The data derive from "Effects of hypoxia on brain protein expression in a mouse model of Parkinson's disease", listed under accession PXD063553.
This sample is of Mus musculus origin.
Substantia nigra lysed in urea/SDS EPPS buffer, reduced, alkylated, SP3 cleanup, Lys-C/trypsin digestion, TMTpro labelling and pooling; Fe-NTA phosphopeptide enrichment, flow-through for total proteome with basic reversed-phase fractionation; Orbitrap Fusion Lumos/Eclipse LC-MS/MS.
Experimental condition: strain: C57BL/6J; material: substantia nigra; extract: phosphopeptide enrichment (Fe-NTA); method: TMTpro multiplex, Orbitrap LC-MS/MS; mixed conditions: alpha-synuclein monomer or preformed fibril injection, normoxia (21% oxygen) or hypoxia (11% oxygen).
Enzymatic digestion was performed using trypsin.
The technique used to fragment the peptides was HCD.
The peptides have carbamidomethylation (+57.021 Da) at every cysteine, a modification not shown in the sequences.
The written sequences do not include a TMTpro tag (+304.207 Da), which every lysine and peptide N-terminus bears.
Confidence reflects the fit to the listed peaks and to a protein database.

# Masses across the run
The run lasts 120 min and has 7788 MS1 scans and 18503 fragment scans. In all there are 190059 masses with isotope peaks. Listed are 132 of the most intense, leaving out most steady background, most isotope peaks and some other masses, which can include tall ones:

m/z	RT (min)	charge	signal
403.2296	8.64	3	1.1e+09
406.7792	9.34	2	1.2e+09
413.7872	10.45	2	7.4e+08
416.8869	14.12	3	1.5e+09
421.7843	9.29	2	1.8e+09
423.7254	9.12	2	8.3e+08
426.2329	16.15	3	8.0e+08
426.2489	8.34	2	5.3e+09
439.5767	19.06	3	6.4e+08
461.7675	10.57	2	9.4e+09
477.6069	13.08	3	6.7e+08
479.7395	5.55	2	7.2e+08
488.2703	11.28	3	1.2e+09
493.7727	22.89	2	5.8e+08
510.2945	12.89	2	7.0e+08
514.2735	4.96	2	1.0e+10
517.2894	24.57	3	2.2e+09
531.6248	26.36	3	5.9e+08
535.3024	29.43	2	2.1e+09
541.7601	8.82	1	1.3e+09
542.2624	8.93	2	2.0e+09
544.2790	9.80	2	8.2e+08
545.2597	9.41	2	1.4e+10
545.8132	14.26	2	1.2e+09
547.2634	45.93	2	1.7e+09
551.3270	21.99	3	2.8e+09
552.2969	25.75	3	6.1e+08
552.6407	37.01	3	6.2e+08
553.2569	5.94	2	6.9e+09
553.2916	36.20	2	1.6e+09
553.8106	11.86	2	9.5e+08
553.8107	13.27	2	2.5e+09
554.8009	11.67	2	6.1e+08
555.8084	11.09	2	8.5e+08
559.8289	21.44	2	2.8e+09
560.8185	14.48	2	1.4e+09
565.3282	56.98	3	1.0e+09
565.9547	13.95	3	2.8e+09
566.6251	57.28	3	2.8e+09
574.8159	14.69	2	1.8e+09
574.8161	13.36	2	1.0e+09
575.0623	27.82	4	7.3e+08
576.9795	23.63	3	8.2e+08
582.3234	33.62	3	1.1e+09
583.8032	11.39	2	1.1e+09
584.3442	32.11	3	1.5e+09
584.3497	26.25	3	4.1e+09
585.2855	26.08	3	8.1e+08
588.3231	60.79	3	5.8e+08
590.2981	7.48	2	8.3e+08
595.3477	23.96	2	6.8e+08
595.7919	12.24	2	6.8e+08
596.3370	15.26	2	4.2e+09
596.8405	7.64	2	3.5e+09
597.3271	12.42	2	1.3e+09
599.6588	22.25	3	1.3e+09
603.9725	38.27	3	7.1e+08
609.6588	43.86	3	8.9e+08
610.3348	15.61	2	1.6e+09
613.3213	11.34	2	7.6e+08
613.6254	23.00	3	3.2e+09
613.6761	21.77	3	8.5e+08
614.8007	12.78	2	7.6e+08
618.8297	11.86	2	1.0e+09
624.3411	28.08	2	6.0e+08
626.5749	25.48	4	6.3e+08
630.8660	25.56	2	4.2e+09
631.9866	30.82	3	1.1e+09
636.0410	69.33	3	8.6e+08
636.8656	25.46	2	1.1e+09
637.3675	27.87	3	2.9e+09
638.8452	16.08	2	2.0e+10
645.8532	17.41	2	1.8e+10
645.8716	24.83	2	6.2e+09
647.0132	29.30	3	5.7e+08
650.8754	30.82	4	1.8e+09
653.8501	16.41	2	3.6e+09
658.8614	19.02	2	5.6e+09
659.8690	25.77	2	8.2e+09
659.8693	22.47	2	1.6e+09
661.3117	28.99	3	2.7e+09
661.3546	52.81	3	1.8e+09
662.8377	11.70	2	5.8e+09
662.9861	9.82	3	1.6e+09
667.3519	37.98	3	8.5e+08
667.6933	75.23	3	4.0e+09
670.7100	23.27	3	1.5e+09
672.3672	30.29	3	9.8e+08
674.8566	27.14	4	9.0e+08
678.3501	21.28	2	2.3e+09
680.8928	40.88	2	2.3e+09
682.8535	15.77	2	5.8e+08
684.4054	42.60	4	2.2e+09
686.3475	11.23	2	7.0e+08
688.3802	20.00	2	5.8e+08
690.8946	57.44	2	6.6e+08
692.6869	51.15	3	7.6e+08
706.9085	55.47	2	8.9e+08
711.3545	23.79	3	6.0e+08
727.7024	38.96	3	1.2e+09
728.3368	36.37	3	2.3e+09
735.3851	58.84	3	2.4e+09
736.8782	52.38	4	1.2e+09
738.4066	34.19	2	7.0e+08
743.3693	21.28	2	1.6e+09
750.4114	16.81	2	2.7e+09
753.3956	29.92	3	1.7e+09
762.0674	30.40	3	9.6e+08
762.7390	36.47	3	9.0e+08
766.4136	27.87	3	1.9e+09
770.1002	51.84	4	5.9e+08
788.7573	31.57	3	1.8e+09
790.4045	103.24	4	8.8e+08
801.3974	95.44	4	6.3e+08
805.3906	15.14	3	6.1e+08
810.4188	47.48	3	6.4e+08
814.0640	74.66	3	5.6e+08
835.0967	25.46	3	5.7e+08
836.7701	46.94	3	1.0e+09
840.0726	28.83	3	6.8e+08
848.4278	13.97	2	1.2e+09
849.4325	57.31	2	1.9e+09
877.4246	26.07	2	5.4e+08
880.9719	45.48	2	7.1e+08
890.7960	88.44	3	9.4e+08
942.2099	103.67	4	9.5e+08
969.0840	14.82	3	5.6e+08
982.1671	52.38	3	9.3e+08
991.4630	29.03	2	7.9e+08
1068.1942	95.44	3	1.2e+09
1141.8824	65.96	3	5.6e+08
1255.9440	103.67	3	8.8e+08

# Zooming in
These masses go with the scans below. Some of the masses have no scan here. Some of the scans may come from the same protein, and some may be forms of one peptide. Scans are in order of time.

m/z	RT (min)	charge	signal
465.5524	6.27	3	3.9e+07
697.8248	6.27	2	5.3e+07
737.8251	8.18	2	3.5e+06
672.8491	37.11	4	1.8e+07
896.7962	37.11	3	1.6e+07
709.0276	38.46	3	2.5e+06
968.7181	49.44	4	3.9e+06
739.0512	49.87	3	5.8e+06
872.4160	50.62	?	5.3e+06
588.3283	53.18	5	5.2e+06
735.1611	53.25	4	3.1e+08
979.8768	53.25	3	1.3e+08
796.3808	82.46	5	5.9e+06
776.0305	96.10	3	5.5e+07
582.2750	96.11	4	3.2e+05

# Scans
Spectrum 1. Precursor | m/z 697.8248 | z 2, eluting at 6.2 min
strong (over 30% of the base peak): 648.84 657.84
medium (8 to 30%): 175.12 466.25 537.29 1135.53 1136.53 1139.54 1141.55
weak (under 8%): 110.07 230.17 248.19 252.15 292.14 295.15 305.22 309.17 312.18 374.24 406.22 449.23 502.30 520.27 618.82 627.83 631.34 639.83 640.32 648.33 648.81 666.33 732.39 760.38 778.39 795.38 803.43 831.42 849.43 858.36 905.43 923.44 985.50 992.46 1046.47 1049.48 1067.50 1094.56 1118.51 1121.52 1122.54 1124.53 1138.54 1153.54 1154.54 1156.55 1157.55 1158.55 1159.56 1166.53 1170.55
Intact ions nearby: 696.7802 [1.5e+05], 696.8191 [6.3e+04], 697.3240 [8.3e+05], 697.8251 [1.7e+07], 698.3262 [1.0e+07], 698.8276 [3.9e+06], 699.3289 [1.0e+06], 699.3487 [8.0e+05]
Leading candidate: S[Phospho]QEEAPGHR
Est. probability: 99%
Ion assignments:
y1: 175.12
y2: 312.18
y4: 466.25
y5: 537.29
y6: 666.33
y7: 795.38
y8: 923.44
b4: 858.36
y2-NH3: 295.15
y4-NH3: 449.23
y5-NH3: 520.27
y6-H2O: 648.33
y8-H2O: 905.43
b2-H3PO4: 502.30
b3-H3PO4: 631.34
b4-H3PO4: 760.38
b5-H3PO4: 831.42
b7-H3PO4: 985.50
precursor-H3PO4++: 648.84
internal-PGH: 292.14
Imm-H: 110.07
cleaved tag: 305.22

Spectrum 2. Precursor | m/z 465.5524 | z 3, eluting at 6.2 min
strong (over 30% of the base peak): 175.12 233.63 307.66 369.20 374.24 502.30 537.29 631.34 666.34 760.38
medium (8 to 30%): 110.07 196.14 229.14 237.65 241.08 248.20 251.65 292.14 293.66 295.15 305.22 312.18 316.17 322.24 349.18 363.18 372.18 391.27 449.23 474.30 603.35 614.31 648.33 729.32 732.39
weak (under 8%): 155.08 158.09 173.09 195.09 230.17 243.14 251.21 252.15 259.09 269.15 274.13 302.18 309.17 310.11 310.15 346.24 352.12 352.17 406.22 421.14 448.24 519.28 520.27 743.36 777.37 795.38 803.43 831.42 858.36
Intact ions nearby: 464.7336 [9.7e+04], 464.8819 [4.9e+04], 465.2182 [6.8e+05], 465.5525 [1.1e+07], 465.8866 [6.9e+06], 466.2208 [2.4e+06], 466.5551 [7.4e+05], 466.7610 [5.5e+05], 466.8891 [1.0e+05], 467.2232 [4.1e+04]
Same neutral mass as scan 1, at another charge and at about the same time. The peaks in common include scan 1's b4, y1, y2, y5, y6 and y7.
Leading candidate: S[Phospho]QEEAPGHR
Est. probability: 99%
Ion assignments:
y1: 175.12
y2: 312.18
y3: 369.20
y4++: 233.63
y5: 537.29
y5++: 269.15
y6: 666.34
y7: 795.38
b3: 729.32
b4: 858.36
y1-NH3: 158.09
y2-NH3: 295.15
y3-NH3: 352.17
y4-H2O: 448.24
y4-NH3: 449.23
y5-NH3: 520.27
y6-H2O: 648.33
y7-H2O: 777.37
b2-H3PO4: 502.30
b3-H3PO4: 631.34
b4-H3PO4: 760.38
b5-H3PO4: 831.42
internal-PG: 155.08
internal-GH: 195.09
internal-EE-H2O: 241.08
internal-EE: 259.09
internal-PGH: 292.14
internal-APGH: 363.18
Imm-H: 110.07
cleaved tag: 305.22

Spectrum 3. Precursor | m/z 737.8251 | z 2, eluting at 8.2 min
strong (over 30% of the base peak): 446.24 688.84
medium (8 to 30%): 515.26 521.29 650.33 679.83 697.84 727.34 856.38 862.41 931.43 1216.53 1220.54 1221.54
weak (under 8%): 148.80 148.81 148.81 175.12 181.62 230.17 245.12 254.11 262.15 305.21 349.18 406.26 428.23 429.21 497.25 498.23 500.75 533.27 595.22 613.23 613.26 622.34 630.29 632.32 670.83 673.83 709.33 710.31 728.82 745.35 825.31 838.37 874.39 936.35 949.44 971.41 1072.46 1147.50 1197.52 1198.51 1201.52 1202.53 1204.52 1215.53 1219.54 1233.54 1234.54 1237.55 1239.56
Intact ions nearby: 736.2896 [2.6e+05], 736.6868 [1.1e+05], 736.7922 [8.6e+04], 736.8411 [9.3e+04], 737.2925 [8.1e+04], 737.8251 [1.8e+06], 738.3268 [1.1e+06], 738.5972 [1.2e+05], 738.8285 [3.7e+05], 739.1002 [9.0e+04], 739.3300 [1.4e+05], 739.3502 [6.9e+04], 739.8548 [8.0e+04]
Leading candidate: TDEPDS[Phospho]PSSR
Est. probability: 99%
Ion assignments:
y1: 175.12
y2: 262.15
y3: 349.18
y4: 446.24
y5: 613.23
y7: 825.31
b1: 406.26
b2: 521.29
b3: 650.33
b5: 862.41
y2-NH3: 245.12
y4-H2O: 428.23
y4-NH3: 429.21
y5-H3PO4: 515.26
y5-H2O: 595.22
y6-H3PO4: 630.29
y7-H3PO4: 727.34
y8-H3PO4: 856.38
y8-H2O: 936.35
y9-H3PO4: 971.41
b3-H2O: 632.32
b6-H3PO4: 931.43
a3: 622.34
precursor-H3PO4++: 688.84
precursor-H2O++: 728.82
cleaved tag: 305.21

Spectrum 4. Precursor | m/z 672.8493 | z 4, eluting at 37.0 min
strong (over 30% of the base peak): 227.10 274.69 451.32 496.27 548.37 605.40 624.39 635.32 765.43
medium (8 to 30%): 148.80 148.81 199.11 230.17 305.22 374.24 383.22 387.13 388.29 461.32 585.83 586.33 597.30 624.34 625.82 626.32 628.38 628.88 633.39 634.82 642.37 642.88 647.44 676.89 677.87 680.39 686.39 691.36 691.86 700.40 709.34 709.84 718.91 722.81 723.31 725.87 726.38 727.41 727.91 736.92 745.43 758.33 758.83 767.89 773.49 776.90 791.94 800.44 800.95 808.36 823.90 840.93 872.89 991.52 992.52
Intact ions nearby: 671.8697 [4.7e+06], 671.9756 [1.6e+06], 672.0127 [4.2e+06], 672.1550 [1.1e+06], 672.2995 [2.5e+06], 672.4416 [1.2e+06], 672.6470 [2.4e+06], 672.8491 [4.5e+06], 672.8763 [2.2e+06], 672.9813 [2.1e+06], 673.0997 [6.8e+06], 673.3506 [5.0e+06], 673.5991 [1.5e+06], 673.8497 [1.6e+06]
Leading candidate: RPSVTQGT[Phospho]GLSTQPECGPK
Est. probability: 50%
Lower-ranked matches: RPSVT[Phospho]QGTGLSTQPECGPK (35%); RPS[Phospho]VTQGTGLSTQPECGPK (5%)
Ion assignments, assuming the first:
y1: 451.32
y2: 548.37
y2++: 274.69
y3: 605.40
y4: 765.43
y4++: 383.22
y6: 991.52
y6++: 496.27
b1: 461.32
b9++: 634.82
b10++: 691.36
b3-NH3: 628.38
b8-H2O++: 597.30
b9-H3PO4++: 585.83
b9-H2O++: 625.82
b10-H3PO4++: 642.37
b11-H2O++: 725.87
b13-H3PO4++: 800.44
internal-PE-CO: 199.11
internal-PE: 227.10
internal-PEC: 387.13
cleaved tag: 305.22
b9-H3PO4++ isotope: 586.33
b9-H2O++ isotope: 626.32
b9++ isotope: 635.32
b10-H3PO4++ isotope: 642.88
b10++ isotope: 691.86
b11-H2O++ isotope: 726.38
b13-H3PO4++ isotope: 800.95
y6 isotope: 992.52

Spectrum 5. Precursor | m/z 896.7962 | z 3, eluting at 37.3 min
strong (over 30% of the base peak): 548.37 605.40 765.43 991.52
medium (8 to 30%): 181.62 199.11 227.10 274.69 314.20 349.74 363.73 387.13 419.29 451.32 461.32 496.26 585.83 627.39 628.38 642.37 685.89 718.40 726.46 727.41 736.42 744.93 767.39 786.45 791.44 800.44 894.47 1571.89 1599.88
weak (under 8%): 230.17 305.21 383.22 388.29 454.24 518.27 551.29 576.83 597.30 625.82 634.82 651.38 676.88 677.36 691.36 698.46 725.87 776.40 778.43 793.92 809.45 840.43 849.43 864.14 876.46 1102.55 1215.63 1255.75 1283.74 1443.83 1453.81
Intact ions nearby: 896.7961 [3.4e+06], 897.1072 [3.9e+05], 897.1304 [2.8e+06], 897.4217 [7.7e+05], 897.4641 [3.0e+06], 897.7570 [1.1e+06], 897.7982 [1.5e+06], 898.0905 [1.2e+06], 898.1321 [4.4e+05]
Leading candidate: RPS[Phospho]VTQGTGLSTQPECGPK
Est. probability: 98%
Ion assignments:
y1: 451.32
y2: 548.37
y2++: 274.69
y3: 605.40
y4: 765.43
y4++: 383.22
y5: 894.47
y6: 991.52
y6++: 496.26
b1: 461.32
b9++: 634.82
b10++: 691.36
b13++: 849.43
y5-H2O: 876.46
y7-NH3: 1102.55
y7-H2O++: 551.29
b3-H3PO4: 627.39
b3-H3PO4++: 314.20
b4-H3PO4: 726.46
b4-H3PO4++: 363.73
b5-H2O++: 454.24
b6-H2O++: 518.27
b8-H2O++: 597.30
b9-H3PO4++: 585.83
b9-H2O++: 625.82
b10-H3PO4: 1283.74
b10-H3PO4++: 642.37
b11-H3PO4++: 685.89
b11-H2O++: 725.87
b12-H3PO4++: 736.42
b12-H2O++: 776.40
b13-H3PO4: 1599.88
b13-H3PO4++: 800.44
b13-H2O++: 840.43
precursor-H3PO4+++: 864.14
internal-PE-CO: 199.11
internal-PE: 227.10
internal-PEC: 387.13
cleaved tag: 305.21

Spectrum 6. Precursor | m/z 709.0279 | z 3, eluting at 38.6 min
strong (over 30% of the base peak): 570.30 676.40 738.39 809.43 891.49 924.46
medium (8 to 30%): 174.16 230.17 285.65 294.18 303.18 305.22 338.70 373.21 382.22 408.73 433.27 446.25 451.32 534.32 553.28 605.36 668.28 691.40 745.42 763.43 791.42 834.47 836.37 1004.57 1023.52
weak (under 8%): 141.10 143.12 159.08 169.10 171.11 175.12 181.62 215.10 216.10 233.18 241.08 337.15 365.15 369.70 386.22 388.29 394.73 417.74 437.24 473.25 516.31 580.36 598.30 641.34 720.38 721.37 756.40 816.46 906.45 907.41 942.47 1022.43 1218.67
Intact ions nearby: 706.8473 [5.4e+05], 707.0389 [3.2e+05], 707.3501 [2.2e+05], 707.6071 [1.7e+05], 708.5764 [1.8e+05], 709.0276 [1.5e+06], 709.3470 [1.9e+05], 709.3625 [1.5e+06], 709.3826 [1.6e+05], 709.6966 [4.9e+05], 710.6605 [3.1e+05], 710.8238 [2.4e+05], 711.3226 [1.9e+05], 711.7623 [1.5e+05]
Leading candidate: QTAASAGLVDAPAPSAAS[Phospho]R
Est. probability: 90%
Lower-ranked matches: QTAASAGLVDAPAPS[Phospho]AASR (10%)
Ion assignments, assuming the first:
y1: 175.12
y6: 668.28
y8: 836.37
y9: 907.41
y10: 1022.43
b1: 433.27
b2: 534.32
b3: 605.36
b4: 676.40
b5: 763.43
b6: 834.47
b7: 891.49
b8: 1004.57
b10: 1218.67
y4-H3PO4: 386.22
y5-H3PO4: 473.25
y6-H3PO4: 570.30
y6-H3PO4++: 285.65
y7-H3PO4: 641.34
y8-H3PO4: 738.39
y8-H3PO4++: 369.70
y9-H3PO4: 809.43
y10-H3PO4: 924.46
y11-H3PO4: 1023.52
b2-H2O: 516.31
b5-H2O: 745.42
b6-H2O: 816.46
internal-AP-CO: 141.10
internal-GL-CO: 143.12
internal-AS: 159.08
internal-AP: 169.10
internal-GL: 171.11
internal-VD: 215.10
internal-SAG: 216.10
cleaved tag: 305.22

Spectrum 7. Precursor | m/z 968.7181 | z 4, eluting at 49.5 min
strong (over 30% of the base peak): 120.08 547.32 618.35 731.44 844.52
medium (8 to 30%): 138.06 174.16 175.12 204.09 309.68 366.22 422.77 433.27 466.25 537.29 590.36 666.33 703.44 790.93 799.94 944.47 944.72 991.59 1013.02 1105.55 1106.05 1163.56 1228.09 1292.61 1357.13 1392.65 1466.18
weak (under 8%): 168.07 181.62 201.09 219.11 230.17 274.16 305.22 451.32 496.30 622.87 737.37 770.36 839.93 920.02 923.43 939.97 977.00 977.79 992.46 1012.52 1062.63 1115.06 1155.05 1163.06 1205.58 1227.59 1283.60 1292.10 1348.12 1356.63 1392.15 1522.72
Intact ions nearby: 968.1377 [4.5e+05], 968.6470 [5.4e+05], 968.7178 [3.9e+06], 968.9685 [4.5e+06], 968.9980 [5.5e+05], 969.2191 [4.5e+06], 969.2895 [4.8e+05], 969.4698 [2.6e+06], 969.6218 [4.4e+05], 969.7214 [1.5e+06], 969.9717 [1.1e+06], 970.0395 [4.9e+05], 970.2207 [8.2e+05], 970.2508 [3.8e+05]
Relative to scan 2, this peptide measures about 2477.21 Da heavier. Recurring here: scan 2's y1, y5 and y6.
Leading candidate: QNALLFAEEEDGEAGAEDKRS[Phospho]QEEAPGHR
Est. probability: 99%
Ion assignments:
y1: 175.12
y4: 466.25
y5: 537.29
y6: 666.33
y8: 923.43
y11++: 839.93
b1: 433.27
b2: 547.32
b3: 618.35
b4: 731.44
b5: 844.52
b6: 991.59
b7: 1062.63
y9-H3PO4: 992.46
y11-H3PO4++: 790.93
y15-H3PO4++: 977.00
y16-H3PO4++: 1012.52
y18-H3PO4++: 1105.55
y19-H3PO4++: 1163.06
y20-H3PO4++: 1227.59
y21-H3PO4++: 1292.10
y22-H3PO4++: 1356.63
y23-H3PO4++: 1392.15
a3: 590.36
a4: 703.44
internal-AE: 201.09
internal-FA: 219.11
Imm-F: 120.08
cleaved tag: 305.22
y16-H3PO4++ isotope: 1013.02
y18-H3PO4++ isotope: 1106.05
y19-H3PO4++ isotope: 1163.56
y20-H3PO4++ isotope: 1228.09
y21-H3PO4++ isotope: 1292.61
y22-H3PO4++ isotope: 1357.13
y23-H3PO4++ isotope: 1392.65

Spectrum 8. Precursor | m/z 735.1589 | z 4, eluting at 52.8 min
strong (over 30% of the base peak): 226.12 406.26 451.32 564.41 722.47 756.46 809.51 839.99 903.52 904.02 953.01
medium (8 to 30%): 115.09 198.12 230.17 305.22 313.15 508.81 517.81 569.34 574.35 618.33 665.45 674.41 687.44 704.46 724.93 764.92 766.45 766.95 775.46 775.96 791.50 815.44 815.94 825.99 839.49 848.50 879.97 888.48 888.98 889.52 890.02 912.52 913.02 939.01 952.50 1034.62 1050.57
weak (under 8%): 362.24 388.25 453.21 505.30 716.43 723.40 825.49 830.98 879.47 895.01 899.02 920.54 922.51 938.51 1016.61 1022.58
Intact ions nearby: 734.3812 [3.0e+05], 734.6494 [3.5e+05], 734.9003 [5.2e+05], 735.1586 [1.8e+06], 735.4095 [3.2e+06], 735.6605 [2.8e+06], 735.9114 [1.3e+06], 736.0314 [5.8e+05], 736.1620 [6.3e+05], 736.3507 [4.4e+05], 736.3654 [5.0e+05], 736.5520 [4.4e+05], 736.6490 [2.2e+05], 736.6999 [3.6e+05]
Leading candidate: TPALS[Phospho]PQRPLTTQQPQSGTLK
Est. probability: 99%
Ion assignments:
y1: 451.32
y2: 564.41
y3: 665.45
y4: 722.47
y5: 809.51
y7: 1034.62
y7++: 517.81
b1: 406.26
b3: 574.35
b4: 687.44
b8++: 618.33
b10++: 723.40
b13++: 888.48
b14++: 952.50
y4-H2O: 704.46
y5-H2O: 791.50
y6-NH3: 920.54
y7-H2O: 1016.61
y7-H2O++: 508.81
b5-H3PO4: 756.46
b8-H3PO4++: 569.34
b10-H3PO4++: 674.41
b11-H3PO4++: 724.93
b11-H2O++: 764.92
b12-H3PO4++: 775.46
b12-H2O++: 815.44
b13-H3PO4++: 839.49
b13-H2O++: 879.47
b14-H3PO4++: 903.52
internal-PQ-CO: 198.12
internal-PQ: 226.12
internal-PQS: 313.15
cleaved tag: 305.22
b12-H3PO4++ isotope: 775.96
b12-H2O++ isotope: 815.94
b13-H3PO4++ isotope: 839.99
b13-H2O++ isotope: 879.97
b13++ isotope: 888.98
b14-H3PO4++ isotope: 904.02
b14++ isotope: 953.01

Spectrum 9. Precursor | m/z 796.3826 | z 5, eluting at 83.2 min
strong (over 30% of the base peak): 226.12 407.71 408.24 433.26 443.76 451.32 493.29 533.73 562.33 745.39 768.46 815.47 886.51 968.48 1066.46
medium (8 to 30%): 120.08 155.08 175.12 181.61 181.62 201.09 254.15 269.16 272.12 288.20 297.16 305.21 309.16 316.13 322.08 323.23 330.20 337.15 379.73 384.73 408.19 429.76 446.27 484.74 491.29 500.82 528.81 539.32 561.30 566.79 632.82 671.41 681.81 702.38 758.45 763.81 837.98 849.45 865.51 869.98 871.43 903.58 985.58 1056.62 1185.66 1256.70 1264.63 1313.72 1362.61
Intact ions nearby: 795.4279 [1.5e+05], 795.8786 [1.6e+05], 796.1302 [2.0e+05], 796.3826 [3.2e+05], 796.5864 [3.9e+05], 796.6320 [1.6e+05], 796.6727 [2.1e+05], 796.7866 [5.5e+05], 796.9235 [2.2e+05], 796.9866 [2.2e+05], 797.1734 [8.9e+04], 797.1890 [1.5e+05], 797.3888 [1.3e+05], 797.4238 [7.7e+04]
Leading candidate: WAPVGAVAEAGPGAATFSEAAAAEEPGAAPGS[Phospho]PSDATVR
Est. probability: 90%
Ion assignments:
y1: 175.12
y4: 446.27
y5: 561.30
y7: 745.39
y10: 1066.46
y10++: 533.73
y14: 1362.61
y14++: 681.81
b1: 491.29
b2: 562.33
b4: 758.45
b5: 815.47
b6: 886.51
b7: 985.58
b8: 1056.62
b9: 1185.66
b10: 1256.70
b11: 1313.72
y8-H3PO4++: 407.71
y9-H3PO4: 871.43
y10-H3PO4: 968.48
y10-H3PO4++: 484.74
y14-H3PO4: 1264.63
y14-H3PO4++: 632.82
internal-GP: 155.08
internal-AE: 201.09
internal-AGP: 226.12
internal-PVG: 254.15
internal-AEA: 272.12
internal-PGAA: 297.16
internal-PGS[Phospho]: 322.08
Imm-F: 120.08
cleaved tag: 305.21

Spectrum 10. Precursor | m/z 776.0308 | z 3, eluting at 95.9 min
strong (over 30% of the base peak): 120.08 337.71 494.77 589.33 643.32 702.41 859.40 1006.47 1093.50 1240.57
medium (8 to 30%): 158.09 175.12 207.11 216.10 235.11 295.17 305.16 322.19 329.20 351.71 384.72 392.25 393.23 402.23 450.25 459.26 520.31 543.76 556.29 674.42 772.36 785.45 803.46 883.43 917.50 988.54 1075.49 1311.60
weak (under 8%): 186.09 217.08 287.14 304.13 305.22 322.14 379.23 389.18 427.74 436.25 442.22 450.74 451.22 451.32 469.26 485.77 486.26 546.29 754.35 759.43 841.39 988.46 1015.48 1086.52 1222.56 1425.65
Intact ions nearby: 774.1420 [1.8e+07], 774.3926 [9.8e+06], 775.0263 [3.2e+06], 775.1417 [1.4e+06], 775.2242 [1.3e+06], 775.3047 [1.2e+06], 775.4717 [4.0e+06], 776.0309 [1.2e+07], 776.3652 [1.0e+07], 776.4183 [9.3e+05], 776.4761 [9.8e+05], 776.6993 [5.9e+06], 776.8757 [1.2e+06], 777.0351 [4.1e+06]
Leading candidate: SQS[Phospho]LTNAFSFSESSFFR
Est. probability: 99%
Ion assignments:
y1: 175.12
y2: 322.19
y3: 469.26
y4: 556.29
y5: 643.32
y6: 772.36
y7: 859.40
y8: 1006.47
y9: 1093.50
y10: 1240.57
y11: 1311.60
y12: 1425.65
b1: 392.25
b2: 520.31
b6: 1015.48
b7: 1086.52
y1-NH3: 158.09
y2-NH3: 305.16
y6-H2O: 754.35
y7-H2O: 841.39
y8-H2O: 988.46
y9-H2O: 1075.49
y10-H2O: 1222.56
b3-H3PO4: 589.33
b4-H3PO4: 702.41
b5-H3PO4: 803.46
b5-H2O: 883.43
b6-H3PO4: 917.50
b7-H3PO4: 988.54
internal-NA: 186.09
internal-FS-CO: 207.11
internal-TN: 216.10
internal-SE: 217.08
internal-FS: 235.11
internal-TNA: 287.14
internal-SFS-H2O: 304.13
internal-SFS: 322.14
Imm-F: 120.08
cleaved tag: 305.22

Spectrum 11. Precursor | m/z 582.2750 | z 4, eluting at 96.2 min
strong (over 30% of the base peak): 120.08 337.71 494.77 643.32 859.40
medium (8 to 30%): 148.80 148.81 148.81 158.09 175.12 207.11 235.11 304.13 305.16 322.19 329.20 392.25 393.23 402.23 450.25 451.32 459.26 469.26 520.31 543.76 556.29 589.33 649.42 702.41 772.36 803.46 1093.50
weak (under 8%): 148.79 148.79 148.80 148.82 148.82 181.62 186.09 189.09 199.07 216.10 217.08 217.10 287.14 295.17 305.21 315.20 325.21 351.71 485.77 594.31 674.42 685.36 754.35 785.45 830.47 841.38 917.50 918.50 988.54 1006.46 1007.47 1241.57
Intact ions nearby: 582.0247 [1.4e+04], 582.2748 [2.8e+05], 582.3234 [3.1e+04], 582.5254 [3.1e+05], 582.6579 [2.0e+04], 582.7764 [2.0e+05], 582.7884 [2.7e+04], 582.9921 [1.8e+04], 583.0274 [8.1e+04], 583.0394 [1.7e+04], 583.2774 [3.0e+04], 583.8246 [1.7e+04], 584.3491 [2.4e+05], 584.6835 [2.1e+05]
Same neutral mass as scan 10, in a different charge state and at about the same time. Recurring here: scan 10's y2, y3, y4, y5, y6, y7, y8 and y9.
Leading candidate: SQS[Phospho]LTNAFSFSESSFFR
Est. probability: 99%
Ion assignments:
y1: 175.12
y2: 322.19
y3: 469.26
y4: 556.29
y5: 643.32
y6: 772.36
y7: 859.40
y8: 1006.46
y9: 1093.50
b1: 392.25
b2: 520.31
y1-NH3: 158.09
y2-NH3: 305.16
y6-H2O: 754.35
y7-H2O: 841.38
b3-H3PO4: 589.33
b4-H3PO4: 702.41
b5-H3PO4: 803.46
b6-H3PO4: 917.50
b7-H3PO4: 988.54
internal-NA: 186.09
internal-SE-CO: 189.09
internal-SE-H2O: 199.07
internal-FS-CO: 207.11
internal-TN: 216.10
internal-SE: 217.08
internal-FS-H2O: 217.10
internal-FS: 235.11
internal-TNA: 287.14
Imm-F: 120.08
cleaved tag: 305.21
b6-H3PO4 isotope: 918.50
y8 isotope: 1007.47

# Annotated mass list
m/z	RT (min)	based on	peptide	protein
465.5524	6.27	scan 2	S[Phospho]QEEAPGHR	Vgf
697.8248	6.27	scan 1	S[Phospho]QEEAPGHR	Vgf
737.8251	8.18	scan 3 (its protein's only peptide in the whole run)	TDEPDS[Phospho]PSSR	Dixdc1 (rests on one peptide)
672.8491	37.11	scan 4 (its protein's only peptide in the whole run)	RPSVTQGT[Phospho]GLSTQPECGPK (site uncertain)	Gba2 (rests on one peptide)
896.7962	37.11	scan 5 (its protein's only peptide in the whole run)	RPS[Phospho]VTQGTGLSTQPECGPK	Gba2 (rests on one peptide)
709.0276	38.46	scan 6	QTAASAGLVDAPAPSAAS[Phospho]R (site uncertain)	Syn2
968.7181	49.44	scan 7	QNALLFAEEEDGEAGAEDKRS[Phospho]QEEAPGHR	Vgf
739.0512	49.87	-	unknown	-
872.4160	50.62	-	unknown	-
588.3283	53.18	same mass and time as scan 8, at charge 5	TPALS[Phospho]PQRPLTTQQPQSGTLK	Syn2
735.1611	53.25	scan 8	TPALS[Phospho]PQRPLTTQQPQSGTLK	Syn2
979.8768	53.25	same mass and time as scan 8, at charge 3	TPALS[Phospho]PQRPLTTQQPQSGTLK	Syn2
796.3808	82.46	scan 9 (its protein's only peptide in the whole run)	WAPVGAVAEAGPGAATFSEAAAAEEPGAAPGS[Phospho]PSDATVR	Rundc1 (rests on one peptide)
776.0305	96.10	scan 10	SQS[Phospho]LTNAFSFSESSFFR	Syn2
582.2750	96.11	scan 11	SQS[Phospho]LTNAFSFSESSFFR	Syn2

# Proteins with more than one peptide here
- Scans 1, 2 and 7: 2 peptides of Neurosecretory protein VGF (Vgf, Q0VGU4). These scans cover residues 403-431 of its 617 residues.
- Scans 6, 8, 10 and 11: 3 peptides of Synapsin-2 (Syn2, Q64332). These scans cover residues 94-112, 422-442 and 544-560 of its 586 residues.